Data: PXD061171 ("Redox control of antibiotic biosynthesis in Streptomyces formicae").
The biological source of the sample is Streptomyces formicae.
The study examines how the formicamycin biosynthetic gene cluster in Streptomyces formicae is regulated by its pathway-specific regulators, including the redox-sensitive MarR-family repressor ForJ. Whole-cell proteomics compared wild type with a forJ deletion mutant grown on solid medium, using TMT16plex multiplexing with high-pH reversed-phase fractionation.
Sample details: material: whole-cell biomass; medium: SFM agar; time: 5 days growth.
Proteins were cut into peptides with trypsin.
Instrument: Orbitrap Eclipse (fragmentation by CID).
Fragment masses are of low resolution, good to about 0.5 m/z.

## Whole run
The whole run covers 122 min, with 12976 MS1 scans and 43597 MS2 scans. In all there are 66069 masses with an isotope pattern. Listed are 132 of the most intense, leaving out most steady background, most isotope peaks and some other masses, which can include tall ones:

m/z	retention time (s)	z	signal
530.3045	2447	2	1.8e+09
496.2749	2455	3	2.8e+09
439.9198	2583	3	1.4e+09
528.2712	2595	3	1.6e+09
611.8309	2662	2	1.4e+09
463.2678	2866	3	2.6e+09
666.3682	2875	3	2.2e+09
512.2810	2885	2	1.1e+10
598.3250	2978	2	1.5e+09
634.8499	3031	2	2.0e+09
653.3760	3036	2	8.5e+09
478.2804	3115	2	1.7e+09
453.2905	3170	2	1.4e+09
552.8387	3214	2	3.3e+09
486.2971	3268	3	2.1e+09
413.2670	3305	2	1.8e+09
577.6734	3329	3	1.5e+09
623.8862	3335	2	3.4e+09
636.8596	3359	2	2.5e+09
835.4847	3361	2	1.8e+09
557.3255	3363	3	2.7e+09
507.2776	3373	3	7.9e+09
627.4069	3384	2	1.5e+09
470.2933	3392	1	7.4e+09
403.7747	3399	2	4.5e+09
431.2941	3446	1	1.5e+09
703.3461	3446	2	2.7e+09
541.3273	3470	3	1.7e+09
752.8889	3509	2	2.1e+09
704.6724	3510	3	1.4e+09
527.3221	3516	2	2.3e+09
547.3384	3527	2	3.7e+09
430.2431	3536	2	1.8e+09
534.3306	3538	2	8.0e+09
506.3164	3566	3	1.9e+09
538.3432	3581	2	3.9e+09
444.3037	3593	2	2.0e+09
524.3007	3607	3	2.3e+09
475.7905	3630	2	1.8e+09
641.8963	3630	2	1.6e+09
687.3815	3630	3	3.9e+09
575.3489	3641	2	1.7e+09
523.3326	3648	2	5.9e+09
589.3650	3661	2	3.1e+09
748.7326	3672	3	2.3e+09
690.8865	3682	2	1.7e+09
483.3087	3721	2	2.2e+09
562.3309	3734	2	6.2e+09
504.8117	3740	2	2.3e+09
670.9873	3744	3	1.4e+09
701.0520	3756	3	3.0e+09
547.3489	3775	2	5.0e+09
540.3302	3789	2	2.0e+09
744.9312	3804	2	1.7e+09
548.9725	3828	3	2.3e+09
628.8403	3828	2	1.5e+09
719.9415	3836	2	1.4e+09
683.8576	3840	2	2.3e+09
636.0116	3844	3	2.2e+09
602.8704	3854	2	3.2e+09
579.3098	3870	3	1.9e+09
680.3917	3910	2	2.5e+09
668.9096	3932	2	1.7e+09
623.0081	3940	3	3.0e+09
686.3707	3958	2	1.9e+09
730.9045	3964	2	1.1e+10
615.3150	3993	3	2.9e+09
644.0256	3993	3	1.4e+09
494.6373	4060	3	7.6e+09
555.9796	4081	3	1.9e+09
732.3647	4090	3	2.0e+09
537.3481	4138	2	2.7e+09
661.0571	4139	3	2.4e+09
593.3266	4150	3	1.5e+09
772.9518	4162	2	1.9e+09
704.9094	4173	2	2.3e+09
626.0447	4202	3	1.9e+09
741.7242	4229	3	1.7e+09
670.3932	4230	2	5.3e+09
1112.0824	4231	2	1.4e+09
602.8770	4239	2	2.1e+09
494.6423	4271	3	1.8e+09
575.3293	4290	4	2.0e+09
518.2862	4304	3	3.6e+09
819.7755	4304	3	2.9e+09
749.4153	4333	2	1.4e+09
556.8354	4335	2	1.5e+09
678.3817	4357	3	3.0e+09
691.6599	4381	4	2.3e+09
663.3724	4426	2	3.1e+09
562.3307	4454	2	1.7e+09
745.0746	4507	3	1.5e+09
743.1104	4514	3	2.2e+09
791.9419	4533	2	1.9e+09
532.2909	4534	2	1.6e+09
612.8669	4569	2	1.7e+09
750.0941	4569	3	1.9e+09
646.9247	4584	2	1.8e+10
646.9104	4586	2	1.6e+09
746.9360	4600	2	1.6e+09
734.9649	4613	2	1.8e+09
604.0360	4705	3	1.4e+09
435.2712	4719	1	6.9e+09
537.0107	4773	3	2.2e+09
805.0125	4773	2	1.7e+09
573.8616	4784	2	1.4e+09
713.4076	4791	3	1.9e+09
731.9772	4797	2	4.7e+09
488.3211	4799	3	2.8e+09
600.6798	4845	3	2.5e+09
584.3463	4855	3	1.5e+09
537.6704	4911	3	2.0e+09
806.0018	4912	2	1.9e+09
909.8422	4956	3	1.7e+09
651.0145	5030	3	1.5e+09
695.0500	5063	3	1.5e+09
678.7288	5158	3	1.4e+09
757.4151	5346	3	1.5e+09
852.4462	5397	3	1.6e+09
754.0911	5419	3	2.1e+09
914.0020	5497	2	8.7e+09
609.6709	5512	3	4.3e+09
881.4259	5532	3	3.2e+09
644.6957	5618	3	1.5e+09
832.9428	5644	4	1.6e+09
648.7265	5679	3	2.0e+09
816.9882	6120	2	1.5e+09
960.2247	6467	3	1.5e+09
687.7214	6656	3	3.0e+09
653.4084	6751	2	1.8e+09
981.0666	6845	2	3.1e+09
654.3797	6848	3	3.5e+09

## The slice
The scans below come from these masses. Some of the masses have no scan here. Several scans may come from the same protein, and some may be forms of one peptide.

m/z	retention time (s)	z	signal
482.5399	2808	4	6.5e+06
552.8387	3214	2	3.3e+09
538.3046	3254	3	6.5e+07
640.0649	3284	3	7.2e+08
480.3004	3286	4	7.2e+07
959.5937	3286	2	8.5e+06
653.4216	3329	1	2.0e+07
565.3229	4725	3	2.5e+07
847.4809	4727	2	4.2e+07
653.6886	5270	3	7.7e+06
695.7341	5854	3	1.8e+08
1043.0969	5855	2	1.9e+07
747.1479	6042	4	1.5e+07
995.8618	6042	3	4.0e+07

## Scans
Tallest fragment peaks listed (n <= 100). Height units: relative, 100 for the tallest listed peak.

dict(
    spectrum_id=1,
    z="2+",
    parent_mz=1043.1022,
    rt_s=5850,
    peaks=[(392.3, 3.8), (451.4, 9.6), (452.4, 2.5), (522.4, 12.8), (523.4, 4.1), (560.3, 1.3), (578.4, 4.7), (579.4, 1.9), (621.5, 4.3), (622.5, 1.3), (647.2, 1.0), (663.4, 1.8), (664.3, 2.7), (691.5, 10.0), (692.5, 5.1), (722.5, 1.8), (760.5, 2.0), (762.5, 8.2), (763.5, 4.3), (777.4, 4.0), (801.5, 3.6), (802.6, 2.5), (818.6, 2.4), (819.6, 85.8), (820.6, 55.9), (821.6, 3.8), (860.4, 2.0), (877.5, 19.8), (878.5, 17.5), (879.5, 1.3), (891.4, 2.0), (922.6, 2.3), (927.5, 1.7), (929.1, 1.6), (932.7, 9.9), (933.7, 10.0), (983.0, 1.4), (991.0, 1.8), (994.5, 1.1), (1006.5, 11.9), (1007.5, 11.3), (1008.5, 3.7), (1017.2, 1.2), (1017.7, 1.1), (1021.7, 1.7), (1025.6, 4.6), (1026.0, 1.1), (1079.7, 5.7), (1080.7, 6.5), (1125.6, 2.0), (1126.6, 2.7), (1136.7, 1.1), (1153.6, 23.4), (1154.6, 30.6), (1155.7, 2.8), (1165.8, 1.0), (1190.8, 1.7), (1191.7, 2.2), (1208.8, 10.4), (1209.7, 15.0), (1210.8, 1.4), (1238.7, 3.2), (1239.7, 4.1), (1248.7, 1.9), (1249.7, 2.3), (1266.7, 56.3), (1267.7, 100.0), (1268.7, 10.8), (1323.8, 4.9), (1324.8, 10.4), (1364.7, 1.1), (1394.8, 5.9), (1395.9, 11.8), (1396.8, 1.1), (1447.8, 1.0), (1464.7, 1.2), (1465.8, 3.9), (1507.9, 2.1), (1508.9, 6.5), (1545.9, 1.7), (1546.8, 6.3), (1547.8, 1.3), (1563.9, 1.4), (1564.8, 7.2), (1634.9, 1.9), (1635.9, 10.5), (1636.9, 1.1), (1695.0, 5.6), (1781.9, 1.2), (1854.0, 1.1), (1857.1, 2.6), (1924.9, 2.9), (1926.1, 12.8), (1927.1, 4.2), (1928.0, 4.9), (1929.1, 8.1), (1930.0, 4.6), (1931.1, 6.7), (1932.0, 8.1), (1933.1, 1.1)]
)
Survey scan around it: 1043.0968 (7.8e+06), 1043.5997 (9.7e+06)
Candidate: [TMTpro]-SWLADEFIPTVAK[TMTpro] (confident)
Fragment annotation:
mz,ion
392.3,b_1
451.4,y_1
452.4,y_1 M+1
522.4,y_2
523.4,y_2 M+1
578.4,b_2
579.4,b_2 M+1
621.5,y_3
622.5,y_3 M+1
691.5,b_3
692.5,b_3 M+1
722.5,y_4
762.5,b_4
763.5,b_4 M+1
801.5,y_5-H2O
819.6,y_5
820.6,y_5 M+1
877.5,b_5
932.7,y_6
1006.5,b_6
1079.7,y_7
1125.6,a_7
1153.6,b_7
1191.7,y_8-NH3
1208.8,y_8
1238.7,a_8
1249.7,b_8-NH3
1266.7,b_8
1323.8,y_9
1394.8,y_10
1507.9,y_11
1546.8,b_11-NH3
1547.8,b_11-NH3 M+1
1563.9,b_11
1634.9,b_12

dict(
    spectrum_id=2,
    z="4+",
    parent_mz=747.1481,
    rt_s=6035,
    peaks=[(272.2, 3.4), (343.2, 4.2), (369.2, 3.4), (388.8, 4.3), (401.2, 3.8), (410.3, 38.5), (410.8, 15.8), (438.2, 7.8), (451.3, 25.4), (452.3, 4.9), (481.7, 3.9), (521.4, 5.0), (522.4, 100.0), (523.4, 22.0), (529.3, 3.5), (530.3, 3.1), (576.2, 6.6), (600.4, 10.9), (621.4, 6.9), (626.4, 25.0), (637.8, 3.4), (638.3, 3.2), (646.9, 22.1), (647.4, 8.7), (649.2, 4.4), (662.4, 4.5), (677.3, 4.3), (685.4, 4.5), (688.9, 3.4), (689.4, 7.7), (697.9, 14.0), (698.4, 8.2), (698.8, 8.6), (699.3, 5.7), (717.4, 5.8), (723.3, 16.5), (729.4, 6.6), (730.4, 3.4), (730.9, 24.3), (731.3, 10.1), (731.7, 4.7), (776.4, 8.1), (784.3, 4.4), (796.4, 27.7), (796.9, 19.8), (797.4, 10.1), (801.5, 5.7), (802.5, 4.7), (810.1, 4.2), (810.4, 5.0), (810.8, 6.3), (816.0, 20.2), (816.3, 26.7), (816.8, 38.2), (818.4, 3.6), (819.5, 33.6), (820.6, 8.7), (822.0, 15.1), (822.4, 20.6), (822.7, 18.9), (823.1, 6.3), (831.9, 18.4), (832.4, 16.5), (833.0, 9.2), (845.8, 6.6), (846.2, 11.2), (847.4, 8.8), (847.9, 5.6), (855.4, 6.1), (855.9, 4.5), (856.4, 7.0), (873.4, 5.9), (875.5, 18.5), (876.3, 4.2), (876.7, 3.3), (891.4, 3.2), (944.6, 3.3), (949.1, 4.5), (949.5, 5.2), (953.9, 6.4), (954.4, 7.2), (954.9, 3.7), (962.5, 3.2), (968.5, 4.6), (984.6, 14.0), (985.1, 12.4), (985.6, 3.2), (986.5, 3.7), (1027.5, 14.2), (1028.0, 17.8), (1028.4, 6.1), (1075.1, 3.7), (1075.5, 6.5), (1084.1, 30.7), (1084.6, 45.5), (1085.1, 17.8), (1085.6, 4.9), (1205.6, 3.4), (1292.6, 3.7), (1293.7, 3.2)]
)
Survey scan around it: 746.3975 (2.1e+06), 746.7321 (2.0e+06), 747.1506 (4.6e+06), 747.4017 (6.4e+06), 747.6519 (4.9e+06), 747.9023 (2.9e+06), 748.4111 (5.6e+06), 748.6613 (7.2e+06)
Against scan 1, the neutral mass is about 900.37 Da heavier. Shared peaks include that scan's y_1, y_2, y_3 and y_5. Moved by the same mass: scan 1's b_1 to 1292.6 (b_10 here).
Candidate: [TMTpro]-N[Deamidated]AADVVSDQSWLADEFIPTVAK[TMTpro] (probable)
Fragment annotation:
mz,ion
410.3,y_5^2
451.3,y_1
452.3,y_1 M+1
522.4,y_2
523.4,y_2 M+1
621.4,y_3
677.3,b_4
697.9,y_10^2
730.9,b_11-H2O^2
776.4,b_5
796.4,b_12^2
801.5,y_5-H2O
819.5,y_5
820.6,y_5 M+1
831.9,b_13^2
847.4,y_12^2 or a_6
875.5,b_6
876.3,b_6 M+1
962.5,b_7
1028.0,b_16^2
1084.1,b_17^2
1205.6,b_9
1292.6,b_10
1293.7,b_10 M+1

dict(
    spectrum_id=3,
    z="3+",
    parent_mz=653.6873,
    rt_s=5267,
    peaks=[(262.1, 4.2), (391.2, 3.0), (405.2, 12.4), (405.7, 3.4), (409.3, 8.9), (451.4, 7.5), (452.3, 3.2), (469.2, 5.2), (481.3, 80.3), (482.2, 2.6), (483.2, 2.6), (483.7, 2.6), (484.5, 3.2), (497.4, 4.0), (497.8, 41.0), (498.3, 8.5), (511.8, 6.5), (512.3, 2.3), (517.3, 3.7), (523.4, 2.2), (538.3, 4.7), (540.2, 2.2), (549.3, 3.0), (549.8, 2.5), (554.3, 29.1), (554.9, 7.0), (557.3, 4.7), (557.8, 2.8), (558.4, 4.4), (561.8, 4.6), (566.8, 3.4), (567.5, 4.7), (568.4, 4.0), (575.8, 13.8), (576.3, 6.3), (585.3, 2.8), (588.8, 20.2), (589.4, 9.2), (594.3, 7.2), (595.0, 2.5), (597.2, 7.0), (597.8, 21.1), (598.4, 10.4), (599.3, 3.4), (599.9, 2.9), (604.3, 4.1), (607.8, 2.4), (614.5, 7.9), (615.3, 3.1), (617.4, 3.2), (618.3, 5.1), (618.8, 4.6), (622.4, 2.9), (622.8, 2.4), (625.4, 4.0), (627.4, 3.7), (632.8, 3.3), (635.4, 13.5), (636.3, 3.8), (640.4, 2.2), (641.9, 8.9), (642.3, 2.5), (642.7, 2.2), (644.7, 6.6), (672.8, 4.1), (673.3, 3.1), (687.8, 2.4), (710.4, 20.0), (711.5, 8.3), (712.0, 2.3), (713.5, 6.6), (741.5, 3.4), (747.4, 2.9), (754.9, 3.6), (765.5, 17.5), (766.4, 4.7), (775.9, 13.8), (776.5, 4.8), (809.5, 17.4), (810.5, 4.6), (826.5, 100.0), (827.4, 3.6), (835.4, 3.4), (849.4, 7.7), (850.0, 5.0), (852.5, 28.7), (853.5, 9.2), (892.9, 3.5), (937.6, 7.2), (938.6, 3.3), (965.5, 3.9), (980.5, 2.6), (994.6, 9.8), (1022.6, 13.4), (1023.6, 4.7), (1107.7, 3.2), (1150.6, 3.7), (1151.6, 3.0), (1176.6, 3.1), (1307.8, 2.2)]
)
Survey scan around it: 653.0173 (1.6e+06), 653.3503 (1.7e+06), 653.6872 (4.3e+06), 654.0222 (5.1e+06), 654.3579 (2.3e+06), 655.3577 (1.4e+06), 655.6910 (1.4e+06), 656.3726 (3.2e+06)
Candidate: [TMTpro]-YEIVQGLSINEFSR (confident)
Fragment annotation:
mz,ion
262.1,y_2
405.2,b_4^2
409.3,y_3
497.8,b_6^2
511.8,y_9^2
538.3,y_4
554.3,b_7^2
575.8,y_10^2
588.8,b_8-H2O^2
597.8,b_8^2
625.4,y_11^2
635.4,y_5-NH3
636.3,y_5-NH3 M+1
710.4,b_3
747.4,y_6-H2O
765.5,y_6
766.4,y_6 M+1
775.9,b_11^2
809.5,b_4
810.5,b_4 M+1
852.5,y_7
853.5,y_7 M+1
937.6,b_5
938.6,b_5 M+1
965.5,y_8
994.6,b_6
1022.6,y_9
1023.6,y_9 M+1
1107.7,b_7
1150.6,y_10
1151.6,y_10 M+1
1307.8,b_9

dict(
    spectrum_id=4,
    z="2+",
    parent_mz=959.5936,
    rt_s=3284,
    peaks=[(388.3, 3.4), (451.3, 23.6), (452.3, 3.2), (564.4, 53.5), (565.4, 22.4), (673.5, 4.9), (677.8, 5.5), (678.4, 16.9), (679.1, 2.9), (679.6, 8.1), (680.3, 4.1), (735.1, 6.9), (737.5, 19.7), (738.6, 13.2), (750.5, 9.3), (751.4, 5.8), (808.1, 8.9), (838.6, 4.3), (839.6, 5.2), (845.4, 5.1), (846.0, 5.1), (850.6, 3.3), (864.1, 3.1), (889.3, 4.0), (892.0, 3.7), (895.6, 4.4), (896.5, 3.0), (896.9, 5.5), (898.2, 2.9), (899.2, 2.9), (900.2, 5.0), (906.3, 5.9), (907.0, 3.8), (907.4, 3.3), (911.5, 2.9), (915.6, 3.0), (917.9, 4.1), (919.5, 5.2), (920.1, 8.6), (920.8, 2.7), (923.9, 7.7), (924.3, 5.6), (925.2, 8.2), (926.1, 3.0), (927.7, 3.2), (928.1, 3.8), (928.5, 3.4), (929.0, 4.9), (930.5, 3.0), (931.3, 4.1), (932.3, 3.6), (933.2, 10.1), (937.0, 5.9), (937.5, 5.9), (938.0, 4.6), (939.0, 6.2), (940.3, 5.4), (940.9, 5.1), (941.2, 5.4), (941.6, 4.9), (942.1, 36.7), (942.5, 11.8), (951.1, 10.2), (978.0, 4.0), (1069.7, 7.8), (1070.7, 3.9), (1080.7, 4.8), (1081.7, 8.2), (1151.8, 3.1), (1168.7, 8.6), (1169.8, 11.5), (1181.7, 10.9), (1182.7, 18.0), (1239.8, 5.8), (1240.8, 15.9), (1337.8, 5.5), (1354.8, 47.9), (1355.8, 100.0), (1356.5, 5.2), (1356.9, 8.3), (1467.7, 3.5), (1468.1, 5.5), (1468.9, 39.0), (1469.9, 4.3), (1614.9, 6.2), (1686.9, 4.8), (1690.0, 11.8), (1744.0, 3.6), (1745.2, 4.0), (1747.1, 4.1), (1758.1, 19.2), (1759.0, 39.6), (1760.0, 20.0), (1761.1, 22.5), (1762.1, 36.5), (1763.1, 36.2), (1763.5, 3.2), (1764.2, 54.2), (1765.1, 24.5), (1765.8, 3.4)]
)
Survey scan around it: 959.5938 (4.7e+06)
Candidate: [TMTpro]-K[TMTpro]TGSSVADIK[TMTpro] (confident)
Fragment annotation:
mz,ion
451.3,y_1
452.3,y_1 M+1
564.4,y_2
565.4,y_2 M+1
678.4,b_8^2
737.5,b_1
750.5,y_4
751.4,y_4 M+1
838.6,b_2
895.6,b_3
896.5,b_3 M+1
919.5,y_6-NH3
1069.7,b_5
1070.7,b_5 M+1
1080.7,y_8
1151.8,b_6-NH3
1168.7,b_6
1181.7,y_9
1239.8,b_7
1337.8,b_8-NH3
1354.8,b_8
1467.7,b_9

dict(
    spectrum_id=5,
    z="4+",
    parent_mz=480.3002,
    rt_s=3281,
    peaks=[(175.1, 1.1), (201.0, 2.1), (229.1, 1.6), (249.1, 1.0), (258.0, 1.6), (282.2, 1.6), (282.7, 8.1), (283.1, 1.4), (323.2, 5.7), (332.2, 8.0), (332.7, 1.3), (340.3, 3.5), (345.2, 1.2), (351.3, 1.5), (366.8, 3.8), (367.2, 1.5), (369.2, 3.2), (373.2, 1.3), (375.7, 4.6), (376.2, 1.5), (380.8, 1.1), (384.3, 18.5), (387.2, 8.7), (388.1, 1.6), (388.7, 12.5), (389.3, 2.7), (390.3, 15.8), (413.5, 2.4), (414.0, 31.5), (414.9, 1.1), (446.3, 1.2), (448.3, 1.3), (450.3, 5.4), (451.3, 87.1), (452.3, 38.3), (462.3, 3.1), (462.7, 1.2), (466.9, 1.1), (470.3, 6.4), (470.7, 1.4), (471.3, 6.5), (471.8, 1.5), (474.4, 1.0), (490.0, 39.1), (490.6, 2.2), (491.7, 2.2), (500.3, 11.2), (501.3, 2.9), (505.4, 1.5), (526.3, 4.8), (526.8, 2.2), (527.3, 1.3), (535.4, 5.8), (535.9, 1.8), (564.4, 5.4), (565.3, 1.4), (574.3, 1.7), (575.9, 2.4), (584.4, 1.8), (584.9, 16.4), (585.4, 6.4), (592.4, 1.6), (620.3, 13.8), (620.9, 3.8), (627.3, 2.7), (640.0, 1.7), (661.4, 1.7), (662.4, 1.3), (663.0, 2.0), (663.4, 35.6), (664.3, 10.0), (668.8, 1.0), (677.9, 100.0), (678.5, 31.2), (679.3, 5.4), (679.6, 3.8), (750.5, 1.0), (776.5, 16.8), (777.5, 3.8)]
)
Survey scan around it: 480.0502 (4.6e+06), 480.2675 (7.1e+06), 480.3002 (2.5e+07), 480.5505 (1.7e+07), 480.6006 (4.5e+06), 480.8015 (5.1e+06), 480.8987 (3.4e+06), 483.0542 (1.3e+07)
Same neutral mass as scan 4, at another charge and at about the same time. The peaks in common include that scan's b_8^2, y_1 and y_2.
Candidate: [TMTpro]-K[TMTpro]TGSSVADIK[TMTpro] (confident)
Fragment annotation:
mz,ion
282.7,y_2^2
451.3,y_1
535.4,b_5^2
564.4,y_2
565.3,y_2 M+1
584.9,b_6^2
620.3,b_7^2
677.9,b_8^2

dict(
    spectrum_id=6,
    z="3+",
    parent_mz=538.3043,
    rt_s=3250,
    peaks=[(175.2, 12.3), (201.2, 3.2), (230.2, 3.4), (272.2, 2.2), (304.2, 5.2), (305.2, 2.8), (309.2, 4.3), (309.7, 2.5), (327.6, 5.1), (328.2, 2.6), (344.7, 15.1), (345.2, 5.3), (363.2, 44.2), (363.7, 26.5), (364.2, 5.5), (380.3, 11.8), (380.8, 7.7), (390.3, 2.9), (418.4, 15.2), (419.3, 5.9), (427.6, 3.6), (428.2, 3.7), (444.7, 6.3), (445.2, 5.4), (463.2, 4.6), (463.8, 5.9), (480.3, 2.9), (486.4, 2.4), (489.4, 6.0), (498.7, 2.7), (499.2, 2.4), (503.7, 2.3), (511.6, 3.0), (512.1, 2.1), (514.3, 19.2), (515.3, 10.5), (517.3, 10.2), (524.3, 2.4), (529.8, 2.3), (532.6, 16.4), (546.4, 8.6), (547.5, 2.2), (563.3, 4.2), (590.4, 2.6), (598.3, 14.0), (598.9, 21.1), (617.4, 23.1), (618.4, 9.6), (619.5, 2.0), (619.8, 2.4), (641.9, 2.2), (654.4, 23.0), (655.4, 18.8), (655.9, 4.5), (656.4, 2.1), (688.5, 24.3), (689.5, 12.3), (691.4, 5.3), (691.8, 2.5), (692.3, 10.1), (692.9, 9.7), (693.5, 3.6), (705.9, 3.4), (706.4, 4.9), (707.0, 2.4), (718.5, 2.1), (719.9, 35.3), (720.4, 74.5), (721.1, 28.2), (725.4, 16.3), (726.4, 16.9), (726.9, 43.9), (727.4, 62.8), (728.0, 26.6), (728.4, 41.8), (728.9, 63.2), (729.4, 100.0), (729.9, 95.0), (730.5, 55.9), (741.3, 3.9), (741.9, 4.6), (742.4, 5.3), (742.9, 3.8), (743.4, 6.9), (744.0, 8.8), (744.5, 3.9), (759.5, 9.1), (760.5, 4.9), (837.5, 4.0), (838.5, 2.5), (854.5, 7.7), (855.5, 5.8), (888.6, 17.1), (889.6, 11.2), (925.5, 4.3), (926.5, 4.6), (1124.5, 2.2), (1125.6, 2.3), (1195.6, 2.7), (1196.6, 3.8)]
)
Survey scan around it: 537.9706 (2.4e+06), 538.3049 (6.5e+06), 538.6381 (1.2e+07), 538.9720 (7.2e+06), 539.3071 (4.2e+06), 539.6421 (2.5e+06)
Candidate: [TMTpro]-IAQAAAPDVPAER (likely)
Fragment annotation:
mz,ion
175.2,y_1
304.2,y_2
344.7,b_4^2
380.3,b_5^2
390.3,a_1
418.4,b_1
419.3,b_1 M+1
489.4,b_2
532.6,p-H2O^3
598.3,y_12^2
617.4,b_3
618.4,b_3 M+1
688.5,b_4
689.5,b_4 M+1
719.9,b_12^2
759.5,b_5
760.5,b_5 M+1
854.5,y_8
925.5,y_9
1124.5,y_11
1195.6,y_12

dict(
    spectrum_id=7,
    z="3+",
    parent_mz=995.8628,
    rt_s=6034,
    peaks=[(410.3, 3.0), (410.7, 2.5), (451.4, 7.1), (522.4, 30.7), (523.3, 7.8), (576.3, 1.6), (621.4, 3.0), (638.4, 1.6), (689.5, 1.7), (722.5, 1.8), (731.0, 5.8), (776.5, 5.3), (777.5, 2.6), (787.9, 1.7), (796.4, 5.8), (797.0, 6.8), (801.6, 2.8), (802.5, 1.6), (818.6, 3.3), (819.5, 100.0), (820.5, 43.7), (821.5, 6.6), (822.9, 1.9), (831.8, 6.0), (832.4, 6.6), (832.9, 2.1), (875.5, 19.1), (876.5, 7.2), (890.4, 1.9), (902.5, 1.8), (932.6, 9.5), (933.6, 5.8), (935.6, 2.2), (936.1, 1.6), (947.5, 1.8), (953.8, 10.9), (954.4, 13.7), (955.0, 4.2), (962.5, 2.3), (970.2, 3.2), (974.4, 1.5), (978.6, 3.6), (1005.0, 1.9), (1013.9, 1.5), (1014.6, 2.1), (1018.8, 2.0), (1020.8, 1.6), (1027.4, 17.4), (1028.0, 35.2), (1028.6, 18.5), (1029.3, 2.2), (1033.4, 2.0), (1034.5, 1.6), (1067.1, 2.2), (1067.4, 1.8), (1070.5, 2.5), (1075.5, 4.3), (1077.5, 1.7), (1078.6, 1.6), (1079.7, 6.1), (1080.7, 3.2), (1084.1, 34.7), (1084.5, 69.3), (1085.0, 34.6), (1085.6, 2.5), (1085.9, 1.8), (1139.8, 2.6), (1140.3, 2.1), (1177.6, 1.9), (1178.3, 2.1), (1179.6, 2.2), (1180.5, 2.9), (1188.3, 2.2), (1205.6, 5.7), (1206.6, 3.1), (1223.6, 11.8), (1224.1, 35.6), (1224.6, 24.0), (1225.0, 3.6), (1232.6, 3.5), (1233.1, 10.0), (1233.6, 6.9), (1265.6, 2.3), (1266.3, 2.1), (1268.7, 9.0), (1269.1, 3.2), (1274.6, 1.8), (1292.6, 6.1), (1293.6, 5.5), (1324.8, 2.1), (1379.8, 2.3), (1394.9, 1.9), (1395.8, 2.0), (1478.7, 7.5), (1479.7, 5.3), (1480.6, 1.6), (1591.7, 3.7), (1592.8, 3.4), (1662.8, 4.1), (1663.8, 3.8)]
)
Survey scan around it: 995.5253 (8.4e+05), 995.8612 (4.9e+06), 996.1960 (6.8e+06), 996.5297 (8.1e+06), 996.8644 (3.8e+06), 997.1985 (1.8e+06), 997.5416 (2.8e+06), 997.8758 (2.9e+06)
Same neutral mass as scan 2, at another charge and at about the same time. The peaks in common include that scan's b_12^2, b_16^2, b_17^2, y_1, y_2, y_3, y_5 and y_5^2.
Candidate: [TMTpro]-N[Deamidated]AADVVSDQSWLADEFIPTVAK[TMTpro] (probable)
Fragment annotation:
mz,ion
410.3,y_5^2
451.4,y_1
522.4,y_2
523.3,y_2 M+1
621.4,y_3
776.5,b_5
777.5,b_5 M+1
796.4,b_12^2
801.6,y_5-H2O
802.5,y_5-H2O M+1
819.5,y_5
820.5,y_5 M+1
875.5,b_6
876.5,b_6 M+1
932.6,y_6
933.6,y_6 M+1
954.4,b_15^2
962.5,b_7
1028.0,b_16^2
1079.7,y_7
1080.7,y_7 M+1
1084.1,b_17^2
1205.6,b_9
1206.6,b_9 M+1
1224.1,b_20-H2O^2
1232.6,b_20^2
1292.6,b_10
1293.6,b_10 M+1
1478.7,b_11
1479.7,b_11 M+1
1591.7,b_12
1592.8,b_12 M+1
1662.8,b_13
1663.8,b_13 M+1

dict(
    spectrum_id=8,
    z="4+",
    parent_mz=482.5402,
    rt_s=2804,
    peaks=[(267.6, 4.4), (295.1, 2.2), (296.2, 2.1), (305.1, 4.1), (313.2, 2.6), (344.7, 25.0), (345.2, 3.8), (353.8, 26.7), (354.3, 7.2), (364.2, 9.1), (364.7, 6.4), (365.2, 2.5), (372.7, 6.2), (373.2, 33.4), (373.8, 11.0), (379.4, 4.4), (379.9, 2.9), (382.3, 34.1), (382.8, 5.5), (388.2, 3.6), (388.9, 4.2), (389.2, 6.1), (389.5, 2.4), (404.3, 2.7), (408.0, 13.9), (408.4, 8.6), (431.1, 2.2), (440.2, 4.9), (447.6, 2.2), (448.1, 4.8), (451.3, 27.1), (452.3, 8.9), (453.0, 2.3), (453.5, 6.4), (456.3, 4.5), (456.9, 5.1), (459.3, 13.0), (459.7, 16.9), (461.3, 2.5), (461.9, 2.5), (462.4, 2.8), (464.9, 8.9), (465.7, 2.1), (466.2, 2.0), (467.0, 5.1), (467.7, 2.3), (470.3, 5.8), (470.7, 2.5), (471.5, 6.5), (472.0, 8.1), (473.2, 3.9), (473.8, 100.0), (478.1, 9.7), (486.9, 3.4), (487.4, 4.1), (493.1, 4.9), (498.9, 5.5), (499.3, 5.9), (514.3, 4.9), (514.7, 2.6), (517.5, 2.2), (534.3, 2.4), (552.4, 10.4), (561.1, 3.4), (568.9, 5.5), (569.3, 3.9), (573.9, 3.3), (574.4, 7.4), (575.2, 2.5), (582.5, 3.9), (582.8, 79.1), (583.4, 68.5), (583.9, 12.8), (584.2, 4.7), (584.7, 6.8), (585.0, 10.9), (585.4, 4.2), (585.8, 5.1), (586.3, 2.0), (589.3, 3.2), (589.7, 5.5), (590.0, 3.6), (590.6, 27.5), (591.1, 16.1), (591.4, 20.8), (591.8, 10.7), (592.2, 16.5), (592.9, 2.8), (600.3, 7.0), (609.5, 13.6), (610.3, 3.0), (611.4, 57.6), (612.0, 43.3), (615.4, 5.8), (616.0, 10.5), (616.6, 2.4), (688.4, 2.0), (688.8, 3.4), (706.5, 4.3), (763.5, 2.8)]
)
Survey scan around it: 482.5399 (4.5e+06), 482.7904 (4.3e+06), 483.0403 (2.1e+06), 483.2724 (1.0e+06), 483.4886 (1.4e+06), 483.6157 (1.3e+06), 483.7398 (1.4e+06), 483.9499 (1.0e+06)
Candidate: [TMTpro]-VLARPEGHGPGTK[TMTpro] (confident)
Fragment annotation:
mz,ion
353.8,y_4^2
373.2,b_4^2
382.3,y_5^2
404.3,b_1
451.3,y_1
452.3,y_1 M+1
478.1,p-H2O^4
552.4,y_2
582.8,b_8^2
609.5,y_3
610.3,y_3 M+1
611.4,b_9^2
706.5,y_4
763.5,y_5

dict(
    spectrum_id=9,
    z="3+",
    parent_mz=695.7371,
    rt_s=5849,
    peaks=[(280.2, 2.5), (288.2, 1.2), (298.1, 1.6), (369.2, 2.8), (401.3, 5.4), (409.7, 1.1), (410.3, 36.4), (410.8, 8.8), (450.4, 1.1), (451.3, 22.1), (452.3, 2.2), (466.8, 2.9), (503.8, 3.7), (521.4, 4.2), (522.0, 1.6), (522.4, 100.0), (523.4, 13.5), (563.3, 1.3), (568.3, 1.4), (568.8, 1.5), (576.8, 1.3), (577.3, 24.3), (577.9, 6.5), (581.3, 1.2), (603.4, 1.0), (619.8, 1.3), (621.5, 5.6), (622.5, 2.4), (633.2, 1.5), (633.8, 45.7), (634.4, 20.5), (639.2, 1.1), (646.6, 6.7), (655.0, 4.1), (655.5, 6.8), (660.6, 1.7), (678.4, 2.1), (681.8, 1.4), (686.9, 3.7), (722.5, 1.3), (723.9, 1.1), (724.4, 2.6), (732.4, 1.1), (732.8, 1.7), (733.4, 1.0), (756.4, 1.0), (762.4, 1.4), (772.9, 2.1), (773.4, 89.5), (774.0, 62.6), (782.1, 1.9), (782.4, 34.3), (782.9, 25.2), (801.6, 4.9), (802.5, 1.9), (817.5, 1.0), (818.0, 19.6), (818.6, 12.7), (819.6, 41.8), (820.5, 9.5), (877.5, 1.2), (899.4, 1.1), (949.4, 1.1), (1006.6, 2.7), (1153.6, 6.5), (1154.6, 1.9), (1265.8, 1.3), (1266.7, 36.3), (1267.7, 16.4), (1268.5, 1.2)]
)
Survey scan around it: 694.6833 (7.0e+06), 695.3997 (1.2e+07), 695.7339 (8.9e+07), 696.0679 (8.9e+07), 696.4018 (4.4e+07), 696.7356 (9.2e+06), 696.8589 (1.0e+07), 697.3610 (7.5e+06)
The same neutral mass as scan 1, in a different charge state and at about the same time. The peaks in common include scan 1's b_6, b_7, b_8, y_1, y_2, y_3 and y_5.
Candidate: [TMTpro]-SWLADEFIPTVAK[TMTpro] (confident)
Fragment annotation:
mz,ion
410.3,y_5^2
451.3,y_1
452.3,y_1 M+1
466.8,y_6^2
503.8,b_6^2
522.4,y_2
523.4,y_2 M+1
577.3,b_7^2
621.5,y_3
622.5,y_3 M+1
633.8,b_8^2
773.4,b_11-H2O^2
782.4,b_11^2
801.6,y_5-H2O
802.5,y_5-H2O M+1
818.0,b_12^2
819.6,y_5
820.5,y_5 M+1
1006.6,b_6
1153.6,b_7
1154.6,b_7 M+1
1266.7,b_8
1267.7,b_8 M+1

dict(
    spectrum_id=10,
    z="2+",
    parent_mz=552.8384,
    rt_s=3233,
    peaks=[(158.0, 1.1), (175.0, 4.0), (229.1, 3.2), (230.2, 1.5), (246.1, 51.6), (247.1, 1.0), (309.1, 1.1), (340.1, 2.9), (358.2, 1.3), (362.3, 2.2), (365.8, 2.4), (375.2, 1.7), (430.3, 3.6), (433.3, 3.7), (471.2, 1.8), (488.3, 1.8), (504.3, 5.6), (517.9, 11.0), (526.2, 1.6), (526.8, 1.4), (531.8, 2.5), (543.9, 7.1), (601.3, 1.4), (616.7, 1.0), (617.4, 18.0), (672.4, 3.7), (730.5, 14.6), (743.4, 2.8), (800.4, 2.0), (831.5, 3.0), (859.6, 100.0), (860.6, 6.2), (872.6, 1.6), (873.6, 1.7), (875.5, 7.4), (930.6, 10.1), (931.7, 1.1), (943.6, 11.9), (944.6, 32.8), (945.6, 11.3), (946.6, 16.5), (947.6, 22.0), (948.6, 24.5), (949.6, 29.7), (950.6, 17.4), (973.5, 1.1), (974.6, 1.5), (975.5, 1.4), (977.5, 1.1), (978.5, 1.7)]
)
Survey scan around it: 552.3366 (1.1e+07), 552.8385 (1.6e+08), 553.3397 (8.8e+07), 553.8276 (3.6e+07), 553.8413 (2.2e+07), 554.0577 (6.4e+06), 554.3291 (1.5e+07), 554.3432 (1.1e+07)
Candidate: [TMTpro]-GAAIIEAR (confident)
Fragment annotation:
mz,ion
175.0,y_1
229.1,y_2-NH3
246.1,y_2
362.3,b_1
375.2,y_3
433.3,b_2
504.3,b_3
543.9,p-H2O^2
617.4,b_4
672.4,y_6
730.5,b_5
743.4,y_7
831.5,a_6
859.6,b_6
860.6,b_6 M+1
930.6,b_7
931.7,b_7 M+1

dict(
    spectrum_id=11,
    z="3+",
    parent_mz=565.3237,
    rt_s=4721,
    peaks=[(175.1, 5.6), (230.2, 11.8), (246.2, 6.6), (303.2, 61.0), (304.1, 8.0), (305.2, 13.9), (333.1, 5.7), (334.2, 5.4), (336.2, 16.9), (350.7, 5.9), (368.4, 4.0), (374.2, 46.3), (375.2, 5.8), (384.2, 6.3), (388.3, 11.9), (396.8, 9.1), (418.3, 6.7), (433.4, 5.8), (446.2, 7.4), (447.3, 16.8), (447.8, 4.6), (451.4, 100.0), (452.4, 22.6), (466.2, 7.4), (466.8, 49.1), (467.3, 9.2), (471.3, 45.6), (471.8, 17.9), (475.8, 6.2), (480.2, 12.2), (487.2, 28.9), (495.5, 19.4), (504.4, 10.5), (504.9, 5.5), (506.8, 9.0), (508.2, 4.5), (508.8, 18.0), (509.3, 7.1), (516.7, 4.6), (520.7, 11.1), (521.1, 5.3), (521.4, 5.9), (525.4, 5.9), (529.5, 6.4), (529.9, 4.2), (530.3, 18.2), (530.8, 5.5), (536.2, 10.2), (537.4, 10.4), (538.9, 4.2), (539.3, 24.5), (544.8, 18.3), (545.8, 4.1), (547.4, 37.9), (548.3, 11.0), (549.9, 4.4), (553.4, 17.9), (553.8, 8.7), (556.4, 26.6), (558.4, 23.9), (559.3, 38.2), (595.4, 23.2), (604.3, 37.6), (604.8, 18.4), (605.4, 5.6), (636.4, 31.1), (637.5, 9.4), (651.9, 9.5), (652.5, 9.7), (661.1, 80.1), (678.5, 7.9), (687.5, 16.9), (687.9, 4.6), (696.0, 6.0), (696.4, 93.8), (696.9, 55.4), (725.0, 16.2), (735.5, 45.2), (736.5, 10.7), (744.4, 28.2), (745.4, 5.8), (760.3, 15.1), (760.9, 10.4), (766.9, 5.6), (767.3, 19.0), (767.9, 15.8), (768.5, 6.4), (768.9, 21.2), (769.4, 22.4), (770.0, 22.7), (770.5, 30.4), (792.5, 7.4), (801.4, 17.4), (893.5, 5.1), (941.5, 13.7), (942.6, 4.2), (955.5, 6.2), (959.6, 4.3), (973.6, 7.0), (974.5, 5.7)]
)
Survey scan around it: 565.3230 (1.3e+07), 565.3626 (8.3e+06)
Candidate: [TMTpro]-FLAVGTGGEALAGAR (confident)
Fragment annotation:
mz,ion
175.1,y_1
246.2,y_2
303.2,y_3
374.2,y_4
375.2,y_4 M+1
466.8,b_7-H2O^2
475.8,b_7^2
480.2,y_11^2
487.2,y_5
495.5,b_8-H2O^2
504.4,b_8^2
529.9,y_12^2
537.4,a_2
547.4,b_2-H2O
548.3,b_2-H2O M+1
558.4,y_6
559.3,p-H2O^3
595.4,b_10-H2O^2
604.3,b_10^2
636.4,b_3
637.5,b_3 M+1
651.9,b_11-H2O^2
661.1,b_11^2
687.5,y_7 or b_12-H2O^2
696.4,b_12^2
725.0,b_13^2
735.5,b_4
736.5,b_4 M+1
744.4,y_8
745.4,y_8 M+1
792.5,b_5
801.4,y_9
893.5,b_6
959.6,y_11

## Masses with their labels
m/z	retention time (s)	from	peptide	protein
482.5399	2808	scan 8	[TMTpro]-VLARPEGHGPGTK[TMTpro]	Broad-specificity linear acyl-CoA dehydrogenase FadE5 (A0A291QCH4)
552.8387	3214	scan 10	[TMTpro]-GAAIIEAR	mdh
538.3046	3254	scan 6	[TMTpro]-IAQAAAPDVPAER (uncertain)	mdh, if the peptide is right
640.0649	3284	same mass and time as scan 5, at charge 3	[TMTpro]-K[TMTpro]TGSSVADIK[TMTpro]	mdh
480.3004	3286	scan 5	[TMTpro]-K[TMTpro]TGSSVADIK[TMTpro]	mdh
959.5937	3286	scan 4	[TMTpro]-K[TMTpro]TGSSVADIK[TMTpro]	mdh
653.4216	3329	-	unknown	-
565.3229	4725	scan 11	[TMTpro]-FLAVGTGGEALAGAR	Broad-specificity linear acyl-CoA dehydrogenase FadE5 (A0A291QCH4)
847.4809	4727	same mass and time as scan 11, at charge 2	[TMTpro]-FLAVGTGGEALAGAR	Broad-specificity linear acyl-CoA dehydrogenase FadE5 (A0A291QCH4)
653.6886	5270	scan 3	[TMTpro]-YEIVQGLSINEFSR	mdh
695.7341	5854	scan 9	[TMTpro]-SWLADEFIPTVAK[TMTpro]	mdh
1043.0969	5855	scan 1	[TMTpro]-SWLADEFIPTVAK[TMTpro]	mdh
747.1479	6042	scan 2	[TMTpro]-N[Deamidated]AADVVSDQSWLADEFIPTVAK[TMTpro]	mdh
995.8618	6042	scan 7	[TMTpro]-N[Deamidated]AADVVSDQSWLADEFIPTVAK[TMTpro]	mdh

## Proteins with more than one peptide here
- Scans 1, 2, 3, 4, 5, 7, 9 and 10: 5 peptides of Malate dehydrogenase (mdh, A0A291QDZ5). These scans cover residues 171-180, 205-226, 228-235 and 293-306 of its 329 residues. Scan 6 may belong here too.
- Scans 8 and 11: 2 peptides of Broad-specificity linear acyl-CoA dehydrogenase FadE5 (KY5_4145c, A0A291QCH4). These scans cover residues 212-224 and 478-492 of its 608 residues.